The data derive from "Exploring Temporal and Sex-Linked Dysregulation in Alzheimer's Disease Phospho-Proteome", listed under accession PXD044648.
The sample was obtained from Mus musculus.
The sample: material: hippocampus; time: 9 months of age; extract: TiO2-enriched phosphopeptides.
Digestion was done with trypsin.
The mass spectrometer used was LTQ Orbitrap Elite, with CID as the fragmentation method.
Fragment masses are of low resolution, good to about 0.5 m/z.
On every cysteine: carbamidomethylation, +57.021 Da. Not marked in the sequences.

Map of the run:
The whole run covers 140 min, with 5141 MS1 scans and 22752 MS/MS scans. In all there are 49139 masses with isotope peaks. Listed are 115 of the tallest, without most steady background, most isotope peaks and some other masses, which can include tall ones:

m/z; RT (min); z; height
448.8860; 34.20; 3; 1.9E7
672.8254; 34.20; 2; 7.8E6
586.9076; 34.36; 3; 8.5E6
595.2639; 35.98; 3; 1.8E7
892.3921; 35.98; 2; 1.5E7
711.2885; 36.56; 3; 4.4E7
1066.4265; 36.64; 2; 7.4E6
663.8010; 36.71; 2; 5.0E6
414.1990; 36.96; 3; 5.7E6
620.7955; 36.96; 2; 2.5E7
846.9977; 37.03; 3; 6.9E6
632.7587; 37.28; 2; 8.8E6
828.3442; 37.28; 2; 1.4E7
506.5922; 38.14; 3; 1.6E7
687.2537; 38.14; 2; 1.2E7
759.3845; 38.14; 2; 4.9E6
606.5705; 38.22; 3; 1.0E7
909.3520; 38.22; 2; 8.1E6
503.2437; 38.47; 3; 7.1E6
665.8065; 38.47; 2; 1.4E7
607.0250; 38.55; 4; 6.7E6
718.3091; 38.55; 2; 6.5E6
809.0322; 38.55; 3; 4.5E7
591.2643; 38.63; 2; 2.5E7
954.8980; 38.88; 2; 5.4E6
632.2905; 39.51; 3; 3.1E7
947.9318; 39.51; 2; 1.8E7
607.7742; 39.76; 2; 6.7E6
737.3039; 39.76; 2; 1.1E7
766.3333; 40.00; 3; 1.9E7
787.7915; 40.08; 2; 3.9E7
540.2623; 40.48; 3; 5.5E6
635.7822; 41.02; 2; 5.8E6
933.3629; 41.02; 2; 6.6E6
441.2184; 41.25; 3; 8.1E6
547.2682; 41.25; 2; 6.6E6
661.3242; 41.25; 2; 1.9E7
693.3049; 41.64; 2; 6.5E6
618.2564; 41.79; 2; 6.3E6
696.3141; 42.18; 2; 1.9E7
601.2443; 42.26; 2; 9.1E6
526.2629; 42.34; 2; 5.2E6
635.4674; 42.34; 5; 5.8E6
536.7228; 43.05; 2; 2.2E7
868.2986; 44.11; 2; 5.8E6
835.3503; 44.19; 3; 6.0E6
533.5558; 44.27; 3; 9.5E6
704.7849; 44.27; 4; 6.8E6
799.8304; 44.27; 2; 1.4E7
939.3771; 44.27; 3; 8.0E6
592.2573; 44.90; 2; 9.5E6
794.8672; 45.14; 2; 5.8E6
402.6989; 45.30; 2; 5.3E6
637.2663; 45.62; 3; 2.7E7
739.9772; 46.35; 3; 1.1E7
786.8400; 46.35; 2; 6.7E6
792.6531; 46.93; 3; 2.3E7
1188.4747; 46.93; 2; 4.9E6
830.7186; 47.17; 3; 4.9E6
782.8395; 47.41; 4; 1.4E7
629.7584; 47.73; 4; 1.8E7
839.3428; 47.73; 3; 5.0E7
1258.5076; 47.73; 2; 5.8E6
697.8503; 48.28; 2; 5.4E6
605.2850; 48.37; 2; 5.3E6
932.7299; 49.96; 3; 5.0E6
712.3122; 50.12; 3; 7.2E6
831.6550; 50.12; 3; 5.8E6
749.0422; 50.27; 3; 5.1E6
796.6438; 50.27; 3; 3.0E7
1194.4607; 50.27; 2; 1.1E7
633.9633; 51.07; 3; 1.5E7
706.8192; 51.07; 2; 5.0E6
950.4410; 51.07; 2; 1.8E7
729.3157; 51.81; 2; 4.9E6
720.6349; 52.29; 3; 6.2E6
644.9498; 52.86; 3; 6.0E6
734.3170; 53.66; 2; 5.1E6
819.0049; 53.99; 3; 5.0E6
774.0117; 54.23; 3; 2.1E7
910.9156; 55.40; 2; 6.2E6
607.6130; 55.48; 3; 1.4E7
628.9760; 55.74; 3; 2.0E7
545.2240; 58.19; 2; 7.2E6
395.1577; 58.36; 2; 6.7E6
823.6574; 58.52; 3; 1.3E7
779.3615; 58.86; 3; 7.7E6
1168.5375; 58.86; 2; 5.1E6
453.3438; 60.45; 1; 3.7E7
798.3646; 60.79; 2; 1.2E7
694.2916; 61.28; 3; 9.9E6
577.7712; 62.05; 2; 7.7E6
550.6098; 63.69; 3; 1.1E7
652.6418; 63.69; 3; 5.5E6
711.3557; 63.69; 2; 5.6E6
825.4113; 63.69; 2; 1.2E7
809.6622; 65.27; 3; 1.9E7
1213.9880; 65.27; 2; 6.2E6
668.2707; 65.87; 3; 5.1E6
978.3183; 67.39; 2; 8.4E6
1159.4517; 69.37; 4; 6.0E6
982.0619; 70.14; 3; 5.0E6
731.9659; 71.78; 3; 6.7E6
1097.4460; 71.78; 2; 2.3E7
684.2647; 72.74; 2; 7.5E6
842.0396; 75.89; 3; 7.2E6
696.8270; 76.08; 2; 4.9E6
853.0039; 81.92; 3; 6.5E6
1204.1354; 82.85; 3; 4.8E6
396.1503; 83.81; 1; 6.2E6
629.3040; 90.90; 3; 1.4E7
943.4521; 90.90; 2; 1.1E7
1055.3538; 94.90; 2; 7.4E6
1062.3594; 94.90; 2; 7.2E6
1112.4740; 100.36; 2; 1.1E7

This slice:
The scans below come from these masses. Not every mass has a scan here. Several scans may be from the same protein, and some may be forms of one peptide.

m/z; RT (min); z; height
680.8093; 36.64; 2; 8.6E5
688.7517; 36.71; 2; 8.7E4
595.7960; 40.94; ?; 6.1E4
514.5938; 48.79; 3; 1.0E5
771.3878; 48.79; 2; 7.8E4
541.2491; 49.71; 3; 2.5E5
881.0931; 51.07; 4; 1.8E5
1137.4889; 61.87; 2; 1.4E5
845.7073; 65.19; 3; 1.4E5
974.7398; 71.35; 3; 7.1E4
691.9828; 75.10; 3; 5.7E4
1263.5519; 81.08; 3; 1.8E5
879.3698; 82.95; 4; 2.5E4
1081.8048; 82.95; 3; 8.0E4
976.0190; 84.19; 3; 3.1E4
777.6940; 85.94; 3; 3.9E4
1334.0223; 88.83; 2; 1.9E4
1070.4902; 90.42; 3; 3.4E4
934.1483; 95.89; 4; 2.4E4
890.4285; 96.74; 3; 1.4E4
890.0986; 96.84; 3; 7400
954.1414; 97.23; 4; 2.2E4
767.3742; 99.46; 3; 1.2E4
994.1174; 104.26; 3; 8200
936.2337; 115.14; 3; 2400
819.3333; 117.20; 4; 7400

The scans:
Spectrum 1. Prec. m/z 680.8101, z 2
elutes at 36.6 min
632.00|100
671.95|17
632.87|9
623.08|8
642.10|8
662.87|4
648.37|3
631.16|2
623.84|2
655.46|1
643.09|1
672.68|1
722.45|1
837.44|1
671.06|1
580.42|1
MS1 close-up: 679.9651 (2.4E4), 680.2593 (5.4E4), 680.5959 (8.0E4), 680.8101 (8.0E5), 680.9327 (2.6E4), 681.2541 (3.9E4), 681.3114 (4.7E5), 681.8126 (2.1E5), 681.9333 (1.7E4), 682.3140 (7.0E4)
Marked peaks: precursor-H3PO4^2 (632.00), precursor-H2O^2 (671.95)
First choice: RTVS(+79.97)DNSLSSSK, 50%; or RT(+79.97)VSDNSLSSSK, 30%; or other, 20%
Same sequence; the site is what is uncertain.
Protein: Formin-binding protein 1 (Fnbp1, Q80TY0), if the peptide is right

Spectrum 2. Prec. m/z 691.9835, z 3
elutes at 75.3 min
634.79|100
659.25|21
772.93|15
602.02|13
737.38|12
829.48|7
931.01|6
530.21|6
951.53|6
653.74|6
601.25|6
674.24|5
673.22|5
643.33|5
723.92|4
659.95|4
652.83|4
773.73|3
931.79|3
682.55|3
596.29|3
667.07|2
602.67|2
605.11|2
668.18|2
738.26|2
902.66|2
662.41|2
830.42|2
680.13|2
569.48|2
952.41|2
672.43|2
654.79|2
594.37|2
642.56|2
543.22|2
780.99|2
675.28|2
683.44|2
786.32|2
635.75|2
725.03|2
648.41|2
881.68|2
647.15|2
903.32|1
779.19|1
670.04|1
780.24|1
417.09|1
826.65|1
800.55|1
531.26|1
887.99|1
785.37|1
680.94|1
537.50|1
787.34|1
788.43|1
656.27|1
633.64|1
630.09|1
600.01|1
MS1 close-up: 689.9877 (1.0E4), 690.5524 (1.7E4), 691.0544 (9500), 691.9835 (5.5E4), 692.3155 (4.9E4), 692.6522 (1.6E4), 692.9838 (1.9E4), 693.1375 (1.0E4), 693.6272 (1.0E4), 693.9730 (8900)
Marked peaks: y12^2 (737.38), y13^2 (772.93), y14^2 (829.48), y16^2 (951.53), y16^3 (634.79), b5 (530.21), b6 (601.25), y13-H3PO4^2 (723.92), precursor-H3PO4^3 (659.25), b5 isotope (531.26)
First choice: GDPFLAS(+79.97)PTS(+79.97)DREIIAPK, 60%; or GDPFLAS(+79.97)PT(+79.97)SDREIIAPK, 35%
Same sequence; the site is what is uncertain.
Protein: Voltage-gated inwardly rectifying potassium channel KCNH2 (Kcnh2, O35219)

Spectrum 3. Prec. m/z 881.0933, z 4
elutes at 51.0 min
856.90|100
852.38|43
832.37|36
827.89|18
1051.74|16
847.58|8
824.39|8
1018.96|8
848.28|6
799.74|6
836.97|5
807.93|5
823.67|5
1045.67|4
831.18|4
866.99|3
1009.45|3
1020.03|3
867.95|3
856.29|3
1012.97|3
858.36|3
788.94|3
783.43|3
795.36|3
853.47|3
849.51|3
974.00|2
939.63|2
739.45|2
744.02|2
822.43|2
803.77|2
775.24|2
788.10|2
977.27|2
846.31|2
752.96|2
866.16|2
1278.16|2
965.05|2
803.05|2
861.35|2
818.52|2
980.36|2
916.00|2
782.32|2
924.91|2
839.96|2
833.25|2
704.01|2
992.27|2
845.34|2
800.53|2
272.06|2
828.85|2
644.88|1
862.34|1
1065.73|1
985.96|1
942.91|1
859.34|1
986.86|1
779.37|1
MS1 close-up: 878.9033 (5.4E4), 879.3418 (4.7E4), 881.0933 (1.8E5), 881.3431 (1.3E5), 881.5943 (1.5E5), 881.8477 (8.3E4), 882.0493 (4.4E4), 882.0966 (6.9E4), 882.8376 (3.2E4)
Marked peaks: b6 (775.24), b12^2 (752.96), b22^3 (852.38), b28-H3PO4^3 (1051.74), precursor-H3PO4^4 (856.90)
First choice: LDHELS(+79.97)LDRESEAGTGSS(+79.97)EHEDGEREGS(+79.97)PR, 25%; or LDHELS(+79.97)LDRESEAGTGS(+79.97)SEHEDGEREGS(+79.97)PR, 15%; or LDHELS(+79.97)LDRES(+79.97)EAGTGSSEHEDGEREGS(+79.97)PR, 10%; or LDHELSLDRES(+79.97)EAGTGSS(+79.97)EHEDGEREGS(+79.97)PR, 5%; or other, 45%
Same sequence; the site is what is uncertain.
Protein: DmX-like protein 2 (Dmxl2, Q8BPN8), if the peptide is right

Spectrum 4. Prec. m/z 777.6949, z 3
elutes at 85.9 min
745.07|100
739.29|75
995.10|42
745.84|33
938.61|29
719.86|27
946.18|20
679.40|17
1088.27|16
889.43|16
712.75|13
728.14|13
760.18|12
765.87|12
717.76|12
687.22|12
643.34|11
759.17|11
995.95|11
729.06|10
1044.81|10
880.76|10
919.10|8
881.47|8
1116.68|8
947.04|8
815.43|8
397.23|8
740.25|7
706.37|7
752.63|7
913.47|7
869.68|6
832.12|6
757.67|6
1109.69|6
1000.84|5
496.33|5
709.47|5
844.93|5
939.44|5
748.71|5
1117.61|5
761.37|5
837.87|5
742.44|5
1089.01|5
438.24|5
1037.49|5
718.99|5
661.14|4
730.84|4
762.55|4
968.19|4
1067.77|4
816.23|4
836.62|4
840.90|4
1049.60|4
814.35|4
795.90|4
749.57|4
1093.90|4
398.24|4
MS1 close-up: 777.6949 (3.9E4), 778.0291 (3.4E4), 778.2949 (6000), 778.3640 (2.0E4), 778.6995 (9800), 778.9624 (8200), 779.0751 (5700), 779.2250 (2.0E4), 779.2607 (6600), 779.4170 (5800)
Marked peaks: y3 (397.23), y4 (496.33), y5 (643.34), y8 (1037.49), y12^2 (759.17), y14^2 (880.76), y15^2 (938.61), y16^2 (995.10), y17^2 (1044.81), y18^2 (1088.27), y19^2 (1116.68), b8 (814.35), b9 (913.47), b15^2 (844.93), b18^2 (1049.60), y14-H3PO4^2 (832.12), y15-H3PO4^2 (889.43), y16-H3PO4^2 (946.18), b5-H2O (438.24), b14-H3PO4^2 (739.29), b15-H3PO4^2 (795.90), b16-H3PO4^2 (869.68), b17-H3PO4^2 (919.10), precursor-H3PO4^3 (745.07)
First choice: VGSVLDSRVS(+79.97)VDS(+79.97)NLFVYSK, 90%; or VGSVLDS(+79.97)RVSVDS(+79.97)NLFVYSK, 5%
Same sequence; the site is what is uncertain.
Protein: DmX-like protein 2 (Dmxl2, Q8BPN8)

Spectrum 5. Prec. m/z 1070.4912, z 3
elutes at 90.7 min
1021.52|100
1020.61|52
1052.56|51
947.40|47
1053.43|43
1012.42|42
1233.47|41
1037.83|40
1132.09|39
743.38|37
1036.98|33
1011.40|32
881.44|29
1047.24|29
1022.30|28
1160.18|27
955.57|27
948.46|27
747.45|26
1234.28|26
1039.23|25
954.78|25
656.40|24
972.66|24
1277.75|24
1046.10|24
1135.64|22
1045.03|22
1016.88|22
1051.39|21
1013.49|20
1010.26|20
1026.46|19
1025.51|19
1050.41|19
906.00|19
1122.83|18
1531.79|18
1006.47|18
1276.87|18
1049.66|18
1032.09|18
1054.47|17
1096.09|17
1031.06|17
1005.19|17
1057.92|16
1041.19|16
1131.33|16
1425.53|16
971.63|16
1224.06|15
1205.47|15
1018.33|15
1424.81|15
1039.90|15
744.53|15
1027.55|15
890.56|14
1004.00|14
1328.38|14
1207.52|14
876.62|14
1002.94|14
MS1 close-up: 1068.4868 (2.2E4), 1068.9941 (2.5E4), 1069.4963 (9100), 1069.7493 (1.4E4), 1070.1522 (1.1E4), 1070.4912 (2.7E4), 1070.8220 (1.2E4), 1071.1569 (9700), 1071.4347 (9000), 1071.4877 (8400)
Marked peaks: y6 (656.40), y7 (743.38), y9 (947.40), b11 (1006.47), b12 (1135.64), b21^2 (1096.09), b23^2 (1160.18), b24^2 (1233.47), b28^2 (1424.81), b30^2 (1531.79), b21-H3PO4^2 (1047.24), y8 or b18-H3PO4^2 (890.56), b26-H3PO4^2 or b25^2 (1276.87), precursor-H3PO4^3 (1037.83), y7 isotope (744.53), y9 isotope (948.46)
First choice: SAPPAGDEPLAETES(+79.97)ESEAELAGFSPVVDVK at M+1, 35%; or SAPPAGDEPLAETESES(+79.97)EAELAGFSPVVDVK at M+1, 25%; or SAPPAGDEPLAET(+79.97)ESESEAELAGFSPVVDVK at M+1, 20%; or S(+79.97)APPAGDEPLAETESESEAELAGFSPVVDVK at M+1, 5%
Same sequence; the site is what is uncertain.
Protein: Reticulophagy regulator 2 (Retreg2, Q6NS82)

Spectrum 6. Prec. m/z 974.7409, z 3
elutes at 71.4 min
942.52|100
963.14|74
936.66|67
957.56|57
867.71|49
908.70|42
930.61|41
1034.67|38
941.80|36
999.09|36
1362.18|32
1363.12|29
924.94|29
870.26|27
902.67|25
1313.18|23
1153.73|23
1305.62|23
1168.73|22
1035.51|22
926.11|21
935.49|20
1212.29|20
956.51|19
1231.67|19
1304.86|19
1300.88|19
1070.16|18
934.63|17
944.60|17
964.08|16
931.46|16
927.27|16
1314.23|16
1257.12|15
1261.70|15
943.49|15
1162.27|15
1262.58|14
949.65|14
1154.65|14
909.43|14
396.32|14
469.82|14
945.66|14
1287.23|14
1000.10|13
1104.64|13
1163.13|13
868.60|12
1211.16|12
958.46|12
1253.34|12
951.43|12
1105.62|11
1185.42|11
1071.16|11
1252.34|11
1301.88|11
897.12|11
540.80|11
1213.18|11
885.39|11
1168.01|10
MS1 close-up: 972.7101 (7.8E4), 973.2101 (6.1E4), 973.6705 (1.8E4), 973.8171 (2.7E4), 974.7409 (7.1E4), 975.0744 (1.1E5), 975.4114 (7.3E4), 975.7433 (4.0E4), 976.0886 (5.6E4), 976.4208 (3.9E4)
Marked peaks: y6^2 (396.32), y7^2 (469.82), y9^2 (540.80), y16^2 (934.63), y17^2 (999.09), y18^2 (1034.67), y19^2 (1070.16), y20^2 (1153.73), y21^2 (1211.16), y22^2 (1261.70), y24^2 (1362.18), b18^2 (957.56), y20-H3PO4^2 (1104.64), y21-H3PO4^2 (1162.27), y24^3 or b18-H3PO4^2 (908.70), precursor-H3PO4^3 (942.52)
First choice: AQNSTDS(+79.97)AAEEEEEAEAAAFPEAYRR, 98%
Protein: Brain-enriched guanylate kinase-associated protein (Begain, Q68EF6)

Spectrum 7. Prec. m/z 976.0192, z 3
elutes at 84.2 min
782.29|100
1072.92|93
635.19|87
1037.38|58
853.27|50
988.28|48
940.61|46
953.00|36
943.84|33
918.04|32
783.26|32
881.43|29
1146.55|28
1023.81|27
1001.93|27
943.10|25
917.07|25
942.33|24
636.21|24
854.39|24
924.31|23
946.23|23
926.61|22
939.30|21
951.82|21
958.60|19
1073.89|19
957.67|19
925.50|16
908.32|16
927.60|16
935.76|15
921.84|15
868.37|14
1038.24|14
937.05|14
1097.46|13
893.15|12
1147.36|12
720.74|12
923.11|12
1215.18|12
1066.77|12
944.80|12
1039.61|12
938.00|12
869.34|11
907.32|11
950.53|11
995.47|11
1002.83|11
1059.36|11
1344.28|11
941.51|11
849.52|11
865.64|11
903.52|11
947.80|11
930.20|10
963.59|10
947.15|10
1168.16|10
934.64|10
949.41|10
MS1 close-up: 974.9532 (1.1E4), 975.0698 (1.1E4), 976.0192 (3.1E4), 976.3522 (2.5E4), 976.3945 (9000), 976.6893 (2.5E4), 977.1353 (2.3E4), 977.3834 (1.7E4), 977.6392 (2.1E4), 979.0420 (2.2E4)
Marked peaks: y5 (635.19), y6 (782.29), y7 (853.27), y8 (924.31), y9 (995.47), b10 (1215.18), b11 (1344.28), b17^2 (1001.93), b18^2 (1037.38), b19^2 (1072.92), b20^2 (1146.55), y8-NH3 (907.32), b17-H3PO4^2 (953.00), b18-H3PO4^2 (988.28), b19-H3PO4^2 (1023.81), b20-H3PO4^2 (1097.46), b8-H3PO4 or b16-H3PO4^2 (917.07), precursor-H3PO4^3 (943.84), y5 isotope (636.21), y6 isotope (783.26), y7 isotope (854.39), y8 isotope (925.50)
First choice: AQNS(+79.97)T(+79.97)DS(+79.97)AAEEEEEAEAAAFPEAYR, 70%; or other, 30%
Protein: Brain-enriched guanylate kinase-associated protein (Begain, Q68EF6), if the peptide is right

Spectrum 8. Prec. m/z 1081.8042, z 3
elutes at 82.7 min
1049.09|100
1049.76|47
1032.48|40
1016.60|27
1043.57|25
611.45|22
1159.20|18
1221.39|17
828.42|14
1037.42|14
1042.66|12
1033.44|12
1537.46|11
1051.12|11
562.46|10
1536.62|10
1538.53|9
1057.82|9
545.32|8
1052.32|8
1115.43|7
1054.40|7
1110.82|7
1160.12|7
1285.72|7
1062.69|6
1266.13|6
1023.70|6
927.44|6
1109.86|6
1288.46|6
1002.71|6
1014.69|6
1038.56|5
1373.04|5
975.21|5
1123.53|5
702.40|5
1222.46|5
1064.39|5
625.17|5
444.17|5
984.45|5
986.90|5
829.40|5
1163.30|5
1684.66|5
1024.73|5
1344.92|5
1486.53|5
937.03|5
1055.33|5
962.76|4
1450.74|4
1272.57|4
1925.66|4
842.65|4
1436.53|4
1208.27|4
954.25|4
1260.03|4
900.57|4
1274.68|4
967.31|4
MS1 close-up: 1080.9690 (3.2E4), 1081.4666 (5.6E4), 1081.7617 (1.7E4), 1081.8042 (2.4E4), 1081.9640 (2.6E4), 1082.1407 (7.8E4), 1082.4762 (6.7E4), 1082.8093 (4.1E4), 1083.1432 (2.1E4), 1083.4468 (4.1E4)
Marked peaks: y10 (1221.39), y10^2 (611.45), y15^2 (937.03), y17^2 (1051.12), y19^2 (1159.20), y21^2 (1266.13), y26^2 (1536.62), b9 (927.44), b10 (1014.69), y10-H3PO4 (1123.53), y10-H3PO4^2 (562.46), y12-H3PO4^2 (702.40), y16-H2O^2 (984.45), b23-H3PO4^2 (1272.57), y7 or b8 (828.42), precursor-H3PO4^3 (1049.09), y10 isotope (1222.46)
First choice: ATTPQLTDVSEDLDQQS(+79.97)LPS(+79.97)EPEEALNR, 98%
Protein: Reticulophagy regulator 2 (Retreg2, Q6NS82)

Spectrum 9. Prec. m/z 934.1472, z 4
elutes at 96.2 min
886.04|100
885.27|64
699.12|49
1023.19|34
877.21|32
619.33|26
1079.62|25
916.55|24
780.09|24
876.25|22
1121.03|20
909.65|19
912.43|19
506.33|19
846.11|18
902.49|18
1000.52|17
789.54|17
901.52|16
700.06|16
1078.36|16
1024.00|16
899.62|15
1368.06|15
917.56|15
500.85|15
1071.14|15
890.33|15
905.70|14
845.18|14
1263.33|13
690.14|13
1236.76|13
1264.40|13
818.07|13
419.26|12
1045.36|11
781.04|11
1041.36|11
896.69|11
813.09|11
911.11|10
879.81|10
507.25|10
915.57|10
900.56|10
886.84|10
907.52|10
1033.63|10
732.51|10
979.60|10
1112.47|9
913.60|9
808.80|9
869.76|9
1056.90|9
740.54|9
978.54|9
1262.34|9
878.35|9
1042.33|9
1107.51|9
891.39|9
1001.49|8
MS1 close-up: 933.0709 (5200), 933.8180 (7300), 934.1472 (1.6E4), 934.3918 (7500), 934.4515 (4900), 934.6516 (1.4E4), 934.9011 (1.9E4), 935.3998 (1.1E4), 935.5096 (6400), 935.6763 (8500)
Marked peaks: y3 (419.26), y4 (506.33), y5 (619.33), y6 (732.51), y9 (1000.52), y9^2 (500.85), y13^2 (699.12), y14^2 (789.54), y15^2 (818.07), y16^2 (899.62), y18^2 (1023.19), y19^2 (1079.62), y23^2 (1236.76), b7 (877.21), b11 (1262.34), b17-H2O^2 (916.55), precursor-H3PO4^4 (909.65), b7 isotope (878.35), y9 isotope (1001.49)
First choice: AEEEECENDGVGGSLLCSYGT(+79.97)PPDSPGNLLSFPR, 35%; or AEEEECENDGVGGSLLCSYGTPPDS(+79.97)PGNLLSFPR, 30%; or AEEEECENDGVGGSLLCSY(+79.97)GTPPDSPGNLLSFPR, 10%; or AEEEECENDGVGGS(+79.97)LLCSYGTPPDSPGNLLSFPR, 5%; or other, 20%
Same sequence; the site is what is uncertain.
Protein: Phosphatidylinositol 5-phosphate 4-kinase type-2 beta (Pip4k2b, Q80XI4)

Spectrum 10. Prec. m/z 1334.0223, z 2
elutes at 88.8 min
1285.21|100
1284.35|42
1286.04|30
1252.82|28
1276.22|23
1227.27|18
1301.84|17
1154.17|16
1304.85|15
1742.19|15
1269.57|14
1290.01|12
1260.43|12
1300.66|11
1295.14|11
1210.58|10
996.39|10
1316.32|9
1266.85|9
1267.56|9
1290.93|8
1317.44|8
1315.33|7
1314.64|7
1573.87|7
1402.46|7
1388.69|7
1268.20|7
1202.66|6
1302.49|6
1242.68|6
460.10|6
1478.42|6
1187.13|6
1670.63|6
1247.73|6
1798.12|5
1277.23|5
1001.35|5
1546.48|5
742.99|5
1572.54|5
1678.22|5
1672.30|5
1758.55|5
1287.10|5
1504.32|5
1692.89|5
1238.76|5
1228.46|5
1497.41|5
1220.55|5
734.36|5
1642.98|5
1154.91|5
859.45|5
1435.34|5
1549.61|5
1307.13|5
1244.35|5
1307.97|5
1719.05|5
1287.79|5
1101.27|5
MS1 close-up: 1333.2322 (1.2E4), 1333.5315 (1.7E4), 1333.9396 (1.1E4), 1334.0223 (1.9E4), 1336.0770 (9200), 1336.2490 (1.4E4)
Marked peaks: y4 (460.10), y7 (859.45), y14 (1670.63), y20^2 (1154.17), y21^2 (1202.66), y22^2 (1276.22), b7 (734.36), b9 (996.39), y12-H3PO4 (1402.46), y14-H3PO4 (1572.54), y22-H3PO4^2 (1227.27), precursor-H3PO4^2 (1284.35)
First choice: DM(+15.99)PGGFLFDGLS(+79.97)DDEDDFHPSTR at M+1, 85%; or other, 15%
Protein: Ubiquitin-like protein 7 (Ubl7, Q91W67)

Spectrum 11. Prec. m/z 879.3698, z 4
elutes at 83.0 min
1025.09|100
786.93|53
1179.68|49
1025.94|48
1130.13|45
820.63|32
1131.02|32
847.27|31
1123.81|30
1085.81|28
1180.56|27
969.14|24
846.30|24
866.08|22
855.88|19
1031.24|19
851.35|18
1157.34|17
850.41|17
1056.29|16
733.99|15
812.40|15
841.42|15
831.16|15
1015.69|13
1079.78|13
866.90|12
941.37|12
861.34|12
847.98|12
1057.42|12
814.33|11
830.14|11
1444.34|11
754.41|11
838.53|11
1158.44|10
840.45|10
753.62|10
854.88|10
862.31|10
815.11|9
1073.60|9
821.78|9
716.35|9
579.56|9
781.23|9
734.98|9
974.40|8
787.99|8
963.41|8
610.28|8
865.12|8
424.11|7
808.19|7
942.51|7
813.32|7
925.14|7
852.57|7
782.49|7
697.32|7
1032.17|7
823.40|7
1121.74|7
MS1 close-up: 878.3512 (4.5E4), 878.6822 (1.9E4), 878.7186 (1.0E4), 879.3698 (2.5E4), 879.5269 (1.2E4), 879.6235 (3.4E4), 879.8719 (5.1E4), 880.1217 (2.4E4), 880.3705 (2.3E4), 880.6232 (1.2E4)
Marked peaks: y3 (424.11), y4 (610.28), y5 (697.32), y7 (941.37), y8 (1056.29), y9 (1157.34), y12^2 (733.99), b10 (1031.24), b15^2 (838.53), b18^2 (1025.09), b19^2 (1073.60), b20^2 (1130.13), b21^2 (1179.68), b21^3 (786.93), b22^3 (820.63), b29^3 (1123.81), b26^3 or y25-H3PO4^3 (969.14), precursor-H3PO4^4 (854.88), y7 isotope (942.51), b10 isotope (1032.17), y8 isotope (1057.42), y9 isotope (1158.44)
First choice: HSAESSTSEDNS(+79.97)PEHPYLPLVTDEDSWYNK, 75%; or HS(+79.97)AESSTSEDNSPEHPYLPLVTDEDSWYNK, 5%; or other, 20%
Same sequence; the site is what is uncertain.
Protein: RUN domain-containing protein 3A (Rundc3a, O08576), if the peptide is right

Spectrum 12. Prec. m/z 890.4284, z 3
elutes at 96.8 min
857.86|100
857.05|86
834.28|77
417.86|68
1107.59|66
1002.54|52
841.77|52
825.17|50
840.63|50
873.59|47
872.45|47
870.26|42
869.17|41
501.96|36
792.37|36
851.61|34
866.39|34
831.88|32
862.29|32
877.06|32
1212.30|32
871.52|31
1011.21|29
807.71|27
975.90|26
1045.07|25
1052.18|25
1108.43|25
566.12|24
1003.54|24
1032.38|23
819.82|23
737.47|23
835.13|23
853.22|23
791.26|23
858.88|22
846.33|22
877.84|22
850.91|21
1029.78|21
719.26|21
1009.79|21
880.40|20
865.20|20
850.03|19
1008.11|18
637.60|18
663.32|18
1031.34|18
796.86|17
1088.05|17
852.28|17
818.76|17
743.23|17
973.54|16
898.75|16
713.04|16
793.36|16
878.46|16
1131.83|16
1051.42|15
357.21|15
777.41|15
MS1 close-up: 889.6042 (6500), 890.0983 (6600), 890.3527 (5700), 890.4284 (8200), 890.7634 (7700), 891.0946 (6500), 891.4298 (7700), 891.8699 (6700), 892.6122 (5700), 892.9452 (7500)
Marked peaks: y7 (737.47), y8^2 (417.86), y10 (1002.54), y10^2 (501.96), y21^2 (1107.59), b13^2 (713.04), b23^2 (1212.30), b4-H3PO4 (357.21), b16-H2O^2 (873.59), b17-H3PO4^2 (869.17), y8 or b15^2 (834.28), precursor-H3PO4^3 (857.86), y10 isotope (1003.54)
First choice: SS(+79.97)SLPGTACLEQLLEPAPPPAEPAR at M+1, 40%; or S(+79.97)SSLPGTACLEQLLEPAPPPAEPAR at M+1, 30%; or SSS(+79.97)LPGTACLEQLLEPAPPPAEPAR at M+1, 15%; or other, 15%
Same sequence; the site is what is uncertain.
Protein: Multiple C2 and transmembrane domain-containing protein 1 (Mctp1, E9PV86)

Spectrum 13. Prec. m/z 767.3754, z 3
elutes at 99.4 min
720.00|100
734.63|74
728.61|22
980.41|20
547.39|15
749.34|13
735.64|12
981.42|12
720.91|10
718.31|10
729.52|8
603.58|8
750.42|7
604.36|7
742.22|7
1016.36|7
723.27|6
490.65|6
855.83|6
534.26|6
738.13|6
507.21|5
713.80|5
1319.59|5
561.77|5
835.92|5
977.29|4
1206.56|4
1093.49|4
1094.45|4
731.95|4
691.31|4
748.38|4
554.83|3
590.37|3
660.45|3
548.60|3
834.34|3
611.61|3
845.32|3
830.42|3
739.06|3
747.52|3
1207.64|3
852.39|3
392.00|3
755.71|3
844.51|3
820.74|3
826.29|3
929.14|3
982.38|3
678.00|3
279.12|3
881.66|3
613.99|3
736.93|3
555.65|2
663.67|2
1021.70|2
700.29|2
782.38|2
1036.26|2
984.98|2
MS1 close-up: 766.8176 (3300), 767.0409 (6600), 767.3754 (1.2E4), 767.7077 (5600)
Marked peaks: y6 (782.38), b6 (723.27), b7-NH3 (834.34), b10-H3PO4^2 (554.83), y9^2 or b9^2 (547.39), b10^2 or y10^2 (603.58), y8 or b8 (980.41), precursor-H3PO4^3 (734.63)
First choice: TS(+79.97)PEDLQELLLPTPLEMHR at M+1, 70%; or T(+79.97)SPEDLQELLLPTPLEMHR at M+1, 15%
Same sequence; the site is what is uncertain.
Protein: Glutamate receptor interacting protein 2 (Grip2, G3XA20)

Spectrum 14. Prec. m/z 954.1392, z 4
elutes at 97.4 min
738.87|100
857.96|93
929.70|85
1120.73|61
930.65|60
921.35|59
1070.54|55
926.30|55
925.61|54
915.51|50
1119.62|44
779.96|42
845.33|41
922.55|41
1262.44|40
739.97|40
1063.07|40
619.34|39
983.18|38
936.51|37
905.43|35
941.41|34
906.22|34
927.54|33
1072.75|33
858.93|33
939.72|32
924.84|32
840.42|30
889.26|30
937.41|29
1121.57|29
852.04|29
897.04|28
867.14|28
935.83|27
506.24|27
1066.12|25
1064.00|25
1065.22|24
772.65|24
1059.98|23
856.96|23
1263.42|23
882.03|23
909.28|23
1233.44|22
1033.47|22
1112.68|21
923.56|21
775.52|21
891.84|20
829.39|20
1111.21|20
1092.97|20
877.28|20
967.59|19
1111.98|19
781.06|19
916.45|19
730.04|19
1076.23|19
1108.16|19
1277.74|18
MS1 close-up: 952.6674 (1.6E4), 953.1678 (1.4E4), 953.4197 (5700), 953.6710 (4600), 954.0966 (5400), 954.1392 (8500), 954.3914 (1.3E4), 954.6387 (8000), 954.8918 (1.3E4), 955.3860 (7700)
Marked peaks: y4 (506.24), y5 (619.34), y17^2 (983.18), y18^2 (1063.07), y19^2 (1119.62), b7 (877.28), b11 (1262.44), b17^2 (925.61), b21-H3PO4^2 (1120.73), y14^2 or y7-NH3 (829.39), precursor-H3PO4^4 (929.70), b11 isotope (1263.42)
First choice: AEEEECENDGVGGSLLCSYGT(+79.97)PPDS(+79.97)PGNLLSFPR, 85%; or other, 15%
Protein: Phosphatidylinositol 5-phosphate 4-kinase type-2 beta (Pip4k2b, Q80XI4)

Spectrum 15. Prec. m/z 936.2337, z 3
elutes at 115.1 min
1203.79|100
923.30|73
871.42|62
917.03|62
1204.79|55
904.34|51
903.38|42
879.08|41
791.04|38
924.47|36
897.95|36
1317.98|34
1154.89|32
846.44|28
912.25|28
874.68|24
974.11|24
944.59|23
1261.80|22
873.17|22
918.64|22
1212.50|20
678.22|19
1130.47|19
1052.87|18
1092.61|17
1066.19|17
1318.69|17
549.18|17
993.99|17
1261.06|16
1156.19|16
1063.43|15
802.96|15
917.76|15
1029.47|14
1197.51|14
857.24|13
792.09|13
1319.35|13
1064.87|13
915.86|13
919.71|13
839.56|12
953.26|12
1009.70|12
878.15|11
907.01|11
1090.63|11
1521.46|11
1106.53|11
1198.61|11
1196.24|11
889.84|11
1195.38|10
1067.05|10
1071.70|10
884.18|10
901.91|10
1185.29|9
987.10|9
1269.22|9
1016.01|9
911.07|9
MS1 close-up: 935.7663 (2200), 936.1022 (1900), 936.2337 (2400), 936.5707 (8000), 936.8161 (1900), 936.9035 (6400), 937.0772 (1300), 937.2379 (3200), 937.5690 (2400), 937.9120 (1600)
Marked peaks: y6 (871.42), y15^2 (917.03), y18^2 (1066.19), b8 (846.44), b17^2 (912.25)
First choice: LLQSFSGLKSATHLLILLIRLWQR, 90%
Protein: Protein PTHB1 (Bbs9, Q811G0)

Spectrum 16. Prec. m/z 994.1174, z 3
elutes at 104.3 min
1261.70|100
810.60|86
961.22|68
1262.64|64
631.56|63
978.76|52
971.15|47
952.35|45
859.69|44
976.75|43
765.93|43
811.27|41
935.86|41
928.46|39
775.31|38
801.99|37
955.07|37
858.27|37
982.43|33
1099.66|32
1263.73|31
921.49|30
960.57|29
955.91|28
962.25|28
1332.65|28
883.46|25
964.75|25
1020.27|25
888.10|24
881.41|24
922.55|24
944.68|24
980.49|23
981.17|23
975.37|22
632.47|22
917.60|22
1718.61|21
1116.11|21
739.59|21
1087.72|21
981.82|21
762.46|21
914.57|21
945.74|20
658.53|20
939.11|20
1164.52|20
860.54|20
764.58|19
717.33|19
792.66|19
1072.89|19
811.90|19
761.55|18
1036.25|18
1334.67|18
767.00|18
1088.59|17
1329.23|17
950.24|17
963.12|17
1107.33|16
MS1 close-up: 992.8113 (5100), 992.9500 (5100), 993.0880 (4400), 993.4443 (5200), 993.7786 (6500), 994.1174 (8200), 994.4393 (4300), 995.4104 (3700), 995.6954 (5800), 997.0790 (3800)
Marked peaks: y6 (764.58), y10 (1164.52), y11 (1261.70), y11^2 (631.56), y12 (1332.65), y14^2 (792.66), y17^2 (921.49), y18^2 (978.76), y21^2 (1107.33), b8 (952.35), b16 (1718.61), b20^2 (1072.89), b15-H3PO4^2 (775.31), b16-H3PO4^2 (811.27), b19-H3PO4^2 (980.49), b21-H2O^2 (1099.66), b22-H3PO4^2 (1116.11), b16^2 or b17-H3PO4^2 (859.69), precursor-H3PO4^3 (961.22), y11 isotope (1262.64)
First choice: RLS(+79.97)LESEGAN(+0.98)EGAT(+79.97)AAPELSALEEAFR at M+1, 50%; or RLS(+79.97)LES(+79.97)EGANEGATAAPELSALEEAFR at M+2, 15%; or RLSLES(+79.97)EGANEGAT(+79.97)AAPELSALEEAFR at M+2, 10%; or RLS(+79.97)LESEGANEGAT(+79.97)AAPELSALEEAFR at M+2, 10%
Protein: Tubulin polymerization-promoting protein (Tppp, Q7TQD2)

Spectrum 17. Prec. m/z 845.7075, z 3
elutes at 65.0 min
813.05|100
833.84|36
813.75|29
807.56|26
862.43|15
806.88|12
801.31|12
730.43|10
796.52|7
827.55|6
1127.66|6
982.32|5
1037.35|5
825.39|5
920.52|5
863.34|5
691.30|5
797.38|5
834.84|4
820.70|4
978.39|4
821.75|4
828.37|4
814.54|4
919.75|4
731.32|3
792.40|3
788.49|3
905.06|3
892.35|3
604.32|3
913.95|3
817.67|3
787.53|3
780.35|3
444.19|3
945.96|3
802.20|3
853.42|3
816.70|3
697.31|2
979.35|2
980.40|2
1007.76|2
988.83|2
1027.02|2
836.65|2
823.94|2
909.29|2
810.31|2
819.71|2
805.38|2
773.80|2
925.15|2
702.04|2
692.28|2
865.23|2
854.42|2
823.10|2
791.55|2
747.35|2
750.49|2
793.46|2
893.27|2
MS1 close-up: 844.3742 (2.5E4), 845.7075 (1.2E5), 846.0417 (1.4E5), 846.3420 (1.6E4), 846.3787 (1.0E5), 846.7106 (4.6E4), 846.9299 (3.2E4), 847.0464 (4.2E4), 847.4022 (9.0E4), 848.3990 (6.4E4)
Marked peaks: no assignments
First choice: unknown

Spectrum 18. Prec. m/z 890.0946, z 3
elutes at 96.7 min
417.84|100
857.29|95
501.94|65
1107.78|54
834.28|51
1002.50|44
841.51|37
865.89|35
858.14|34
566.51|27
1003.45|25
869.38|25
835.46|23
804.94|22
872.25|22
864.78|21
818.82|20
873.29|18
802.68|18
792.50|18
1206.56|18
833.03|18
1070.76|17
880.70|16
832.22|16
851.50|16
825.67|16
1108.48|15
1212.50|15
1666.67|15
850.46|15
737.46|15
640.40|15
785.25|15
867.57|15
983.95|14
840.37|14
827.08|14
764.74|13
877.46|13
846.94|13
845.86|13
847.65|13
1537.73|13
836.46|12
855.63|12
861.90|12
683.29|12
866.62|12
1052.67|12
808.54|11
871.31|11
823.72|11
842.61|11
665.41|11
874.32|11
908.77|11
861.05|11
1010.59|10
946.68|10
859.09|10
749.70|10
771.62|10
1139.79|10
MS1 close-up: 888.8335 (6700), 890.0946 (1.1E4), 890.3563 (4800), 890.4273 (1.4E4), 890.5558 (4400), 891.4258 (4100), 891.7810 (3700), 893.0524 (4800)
Marked peaks: y6 (640.40), y7 (737.46), y8^2 (417.84), y10 (1002.50), y10^2 (501.94), y11^2 (566.51), y16^2 (864.78), y21^2 (1107.78), b14 (1537.73), b15 (1666.67), b23^2 (1212.50), b8-H3PO4 (683.29), b15-H3PO4^2 (785.25), y8 or b15^2 (834.28), precursor-H3PO4^3 (857.29), y10 isotope (1003.45)
First choice: SS(+79.97)SLPGTACLEQLLEPAPPPAEPAR, 30%; or S(+79.97)SSLPGTACLEQLLEPAPPPAEPAR, 30%; or SSS(+79.97)LPGTACLEQLLEPAPPPAEPAR, 20%; or other, 20%
Same sequence; the site is what is uncertain.
Protein: Multiple C2 and transmembrane domain-containing protein 1 (Mctp1, E9PV86)

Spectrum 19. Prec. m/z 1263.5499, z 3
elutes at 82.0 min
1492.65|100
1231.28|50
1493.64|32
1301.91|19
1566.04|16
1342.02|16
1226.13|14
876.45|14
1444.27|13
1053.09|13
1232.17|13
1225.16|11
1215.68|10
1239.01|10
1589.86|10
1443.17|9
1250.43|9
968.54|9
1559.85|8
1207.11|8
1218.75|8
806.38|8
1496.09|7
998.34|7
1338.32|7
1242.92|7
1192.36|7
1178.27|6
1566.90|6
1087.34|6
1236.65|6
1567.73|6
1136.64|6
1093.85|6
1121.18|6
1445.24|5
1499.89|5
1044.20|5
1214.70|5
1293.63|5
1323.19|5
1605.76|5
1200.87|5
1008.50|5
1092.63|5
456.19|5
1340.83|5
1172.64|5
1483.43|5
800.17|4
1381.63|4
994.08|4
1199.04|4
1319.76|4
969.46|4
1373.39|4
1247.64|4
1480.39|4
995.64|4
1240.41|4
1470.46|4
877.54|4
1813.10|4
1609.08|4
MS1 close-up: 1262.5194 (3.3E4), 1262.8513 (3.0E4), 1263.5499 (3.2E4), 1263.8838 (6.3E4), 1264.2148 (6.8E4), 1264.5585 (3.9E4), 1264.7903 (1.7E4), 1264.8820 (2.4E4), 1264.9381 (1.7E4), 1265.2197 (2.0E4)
Marked peaks: y4 (456.19), y18^2 (876.45), y20^2 (1008.50), y22^2 (1092.63), y30^2 (1566.04), y35^3 (1225.16), b7 (806.38), b14 (1605.76), y25-H3PO4^2 (1215.68), y29-H3PO4^2 (1443.17), precursor-H3PO4^3 (1231.28)
First choice: DSLDDLFPNEDEQSPAPS(+79.97)PGGGDVAAQHGGYEIPAR, 80%; or DSLDDLFPNEDEQS(+79.97)PAPSPGGGDVAAQHGGYEIPAR, 10%
Same sequence; the site is what is uncertain.
Protein: Kinesin light chain (Klc2, Q91YS4)

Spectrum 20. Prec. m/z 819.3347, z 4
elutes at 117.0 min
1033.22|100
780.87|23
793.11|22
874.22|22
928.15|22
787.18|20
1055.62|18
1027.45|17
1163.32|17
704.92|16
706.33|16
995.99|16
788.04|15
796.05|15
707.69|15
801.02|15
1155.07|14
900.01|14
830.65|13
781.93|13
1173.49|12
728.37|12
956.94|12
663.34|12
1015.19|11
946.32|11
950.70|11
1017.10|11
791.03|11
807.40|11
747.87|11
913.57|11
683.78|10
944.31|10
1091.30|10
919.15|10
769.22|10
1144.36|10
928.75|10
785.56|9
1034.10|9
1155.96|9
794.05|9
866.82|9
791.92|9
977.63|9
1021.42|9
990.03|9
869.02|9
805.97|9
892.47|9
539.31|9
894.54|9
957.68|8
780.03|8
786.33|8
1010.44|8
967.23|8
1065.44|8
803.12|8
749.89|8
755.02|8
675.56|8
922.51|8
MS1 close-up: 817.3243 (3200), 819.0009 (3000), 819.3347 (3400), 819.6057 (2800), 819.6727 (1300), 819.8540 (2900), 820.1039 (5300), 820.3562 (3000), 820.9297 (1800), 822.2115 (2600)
Marked peaks: no assignments
First choice: unassigned

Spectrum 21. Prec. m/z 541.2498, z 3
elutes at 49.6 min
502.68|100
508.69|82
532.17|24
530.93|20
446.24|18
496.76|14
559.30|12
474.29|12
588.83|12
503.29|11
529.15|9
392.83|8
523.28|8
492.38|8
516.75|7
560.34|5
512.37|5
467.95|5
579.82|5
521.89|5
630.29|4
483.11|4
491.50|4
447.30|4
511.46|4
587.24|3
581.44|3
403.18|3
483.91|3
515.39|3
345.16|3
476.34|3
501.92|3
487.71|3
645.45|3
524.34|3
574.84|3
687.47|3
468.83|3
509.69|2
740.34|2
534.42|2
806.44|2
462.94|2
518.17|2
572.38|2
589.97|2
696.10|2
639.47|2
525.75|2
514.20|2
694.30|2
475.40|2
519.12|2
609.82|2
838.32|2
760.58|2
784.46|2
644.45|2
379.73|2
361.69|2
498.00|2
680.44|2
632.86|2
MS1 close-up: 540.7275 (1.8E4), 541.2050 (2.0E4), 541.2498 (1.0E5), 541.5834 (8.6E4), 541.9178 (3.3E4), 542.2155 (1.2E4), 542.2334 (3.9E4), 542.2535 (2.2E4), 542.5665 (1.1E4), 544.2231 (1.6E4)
Marked peaks: y3 (345.16), y4 (446.24), y5 (559.30), y7 (687.47), y8^2 (392.83), b10^2 (496.76), b11^2 (532.17), b12^2 (588.83), b8-H3PO4 (740.34), y11^2 or b11-H2O^2 (523.28), precursor-H3PO4^3 (508.69), y4 isotope (447.30), y5 isotope (560.34)
First choice: GS(+79.97)HSQSSSPGALTLGR, 35%; or GSHSQSSS(+79.97)PGALTLGR, 25%; or GSHS(+79.97)QSSSPGALTLGR, 25%; or GSHSQS(+79.97)SSPGALTLGR, 10%
Same sequence; the site is what is uncertain.
Protein: Synapsin-1 (Syn1, O88935)

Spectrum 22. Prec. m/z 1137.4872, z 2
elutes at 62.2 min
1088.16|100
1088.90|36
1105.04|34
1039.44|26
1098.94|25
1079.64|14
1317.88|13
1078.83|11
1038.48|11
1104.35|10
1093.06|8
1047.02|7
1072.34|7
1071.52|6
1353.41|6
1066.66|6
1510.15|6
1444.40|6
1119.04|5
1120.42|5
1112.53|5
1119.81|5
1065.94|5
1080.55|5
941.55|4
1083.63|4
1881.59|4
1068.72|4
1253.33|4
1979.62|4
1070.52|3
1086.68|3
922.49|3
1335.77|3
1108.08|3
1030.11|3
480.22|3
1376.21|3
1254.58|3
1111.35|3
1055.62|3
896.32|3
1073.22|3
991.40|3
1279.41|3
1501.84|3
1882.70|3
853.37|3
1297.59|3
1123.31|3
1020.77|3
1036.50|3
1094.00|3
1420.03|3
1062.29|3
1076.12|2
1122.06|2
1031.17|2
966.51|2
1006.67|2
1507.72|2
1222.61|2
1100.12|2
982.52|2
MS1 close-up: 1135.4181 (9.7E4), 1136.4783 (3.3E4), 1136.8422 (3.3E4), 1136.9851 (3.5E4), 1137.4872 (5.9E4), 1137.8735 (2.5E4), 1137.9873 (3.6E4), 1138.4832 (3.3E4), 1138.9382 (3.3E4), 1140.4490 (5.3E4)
Marked peaks: y4 (480.22), b7 (853.37), b11 (1297.59), b17 (1979.62), b8-H2O (922.49), b9-NH3 (1036.50), b17-H3PO4^2 (941.55), precursor-H3PO4^2 (1088.16)
First choice: RNVPQEESLEDS(+79.97)DVDADFK at M+1, 30%; or RNVPQEES(+79.97)LEDSDVDADFK at M+1, 25%; or other, 45%
Same sequence; the site is what is uncertain.
Protein: Importin subunit alpha-4 (Kpna3, O35344), if the peptide is right

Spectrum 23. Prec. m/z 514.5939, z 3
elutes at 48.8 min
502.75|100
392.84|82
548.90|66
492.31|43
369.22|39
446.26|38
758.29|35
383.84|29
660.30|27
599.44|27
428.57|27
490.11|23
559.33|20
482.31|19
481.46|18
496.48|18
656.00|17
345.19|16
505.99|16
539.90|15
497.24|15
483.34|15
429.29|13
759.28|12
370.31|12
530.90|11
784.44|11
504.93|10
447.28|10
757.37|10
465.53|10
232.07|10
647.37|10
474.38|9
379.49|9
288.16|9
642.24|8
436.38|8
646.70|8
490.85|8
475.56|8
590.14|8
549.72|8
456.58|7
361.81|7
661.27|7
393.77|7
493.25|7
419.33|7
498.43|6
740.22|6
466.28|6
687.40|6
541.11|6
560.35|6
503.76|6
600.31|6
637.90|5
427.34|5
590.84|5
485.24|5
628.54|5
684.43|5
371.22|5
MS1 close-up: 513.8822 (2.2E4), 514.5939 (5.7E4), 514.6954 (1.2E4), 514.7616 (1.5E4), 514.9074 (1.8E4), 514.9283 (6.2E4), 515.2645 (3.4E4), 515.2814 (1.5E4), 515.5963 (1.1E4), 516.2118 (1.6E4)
Marked peaks: y2 (232.07), y3 (345.19), y4 (446.26), y5 (559.33), y7 (687.40), y8 (784.44), y8^2 (392.84), y9^2 (436.38), b4 (369.22), b8 (758.29), b11^2 (492.31), b12^2 (548.90), b13^2 (599.44), b14^2 (656.00), b15^2 (684.43), b12-H2O^2 (539.90), b4 isotope (370.31), y4 isotope (447.28), y5 isotope (560.35), b8 isotope (759.28)
First choice: GSHSQSSSPGALTLGR, 99%
Protein: Synapsin-1 (Syn1, O88935)

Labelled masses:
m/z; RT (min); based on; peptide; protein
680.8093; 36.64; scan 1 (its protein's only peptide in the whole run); RTVS(+79.97)DNSLSSSK (only a guess); Fnbp1, if the peptide is right (rests on one peptide)
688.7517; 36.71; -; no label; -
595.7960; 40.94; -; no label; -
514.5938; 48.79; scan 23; GSHSQSSSPGALTLGR; Syn1
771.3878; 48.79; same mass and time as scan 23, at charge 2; GSHSQSSSPGALTLGR; Syn1
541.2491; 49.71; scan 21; GS(+79.97)HSQSSSPGALTLGR (site uncertain); Syn1
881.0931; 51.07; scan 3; LDHELS(+79.97)LDRESEAGTGSS(+79.97)EHEDGEREGS(+79.97)PR (only a guess); Dmxl2, if the peptide is right
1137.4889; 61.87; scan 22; RNVPQEESLEDS(+79.97)DVDADFK at M+1 (only a guess); Kpna3, if the peptide is right
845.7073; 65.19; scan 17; no label; -
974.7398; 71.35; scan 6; AQNSTDS(+79.97)AAEEEEEAEAAAFPEAYRR; Begain
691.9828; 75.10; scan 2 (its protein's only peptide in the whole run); GDPFLAS(+79.97)PTS(+79.97)DREIIAPK (site uncertain); Kcnh2 (rests on one peptide)
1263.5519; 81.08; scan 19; DSLDDLFPNEDEQSPAPS(+79.97)PGGGDVAAQHGGYEIPAR (site uncertain); Klc2
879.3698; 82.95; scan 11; HSAESSTSEDNS(+79.97)PEHPYLPLVTDEDSWYNK (uncertain); Rundc3a, if the peptide is right
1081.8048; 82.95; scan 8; ATTPQLTDVSEDLDQQS(+79.97)LPS(+79.97)EPEEALNR; Retreg2
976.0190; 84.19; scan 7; AQNS(+79.97)T(+79.97)DS(+79.97)AAEEEEEAEAAAFPEAYR (uncertain); Begain, if the peptide is right
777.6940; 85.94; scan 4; VGSVLDSRVS(+79.97)VDS(+79.97)NLFVYSK (site uncertain); Dmxl2
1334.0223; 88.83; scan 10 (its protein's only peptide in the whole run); DM(+15.99)PGGFLFDGLS(+79.97)DDEDDFHPSTR at M+1; Ubl7 (rests on one peptide)
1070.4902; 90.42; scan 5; SAPPAGDEPLAETES(+79.97)ESEAELAGFSPVVDVK at M+1 (site uncertain); Retreg2
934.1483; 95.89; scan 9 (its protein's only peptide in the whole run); AEEEECENDGVGGSLLCSYGT(+79.97)PPDSPGNLLSFPR (site uncertain); Pip4k2b (rests on one peptide)
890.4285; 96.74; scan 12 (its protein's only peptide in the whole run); SS(+79.97)SLPGTACLEQLLEPAPPPAEPAR at M+1 (site uncertain); Mctp1 (rests on one peptide)
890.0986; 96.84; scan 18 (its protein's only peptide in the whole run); SS(+79.97)SLPGTACLEQLLEPAPPPAEPAR (site uncertain); Mctp1 (rests on one peptide)
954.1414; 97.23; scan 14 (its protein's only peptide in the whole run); AEEEECENDGVGGSLLCSYGT(+79.97)PPDS(+79.97)PGNLLSFPR; Pip4k2b (rests on one peptide)
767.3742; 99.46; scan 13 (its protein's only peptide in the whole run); TS(+79.97)PEDLQELLLPTPLEMHR at M+1 (site uncertain); Grip2 (rests on one peptide)
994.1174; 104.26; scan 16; RLS(+79.97)LESEGAN(+0.98)EGAT(+79.97)AAPELSALEEAFR at M+1 (modification uncertain); Tppp
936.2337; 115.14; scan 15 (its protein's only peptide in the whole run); LLQSFSGLKSATHLLILLIRLWQR; Bbs9 (rests on one peptide)
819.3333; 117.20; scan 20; no label; -

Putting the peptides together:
- Scans 5 and 8: 2 peptides of Reticulophagy regulator 2 (Retreg2, Q6NS82). These scans cover residues 262-292 and 323-350 of its 541 residues.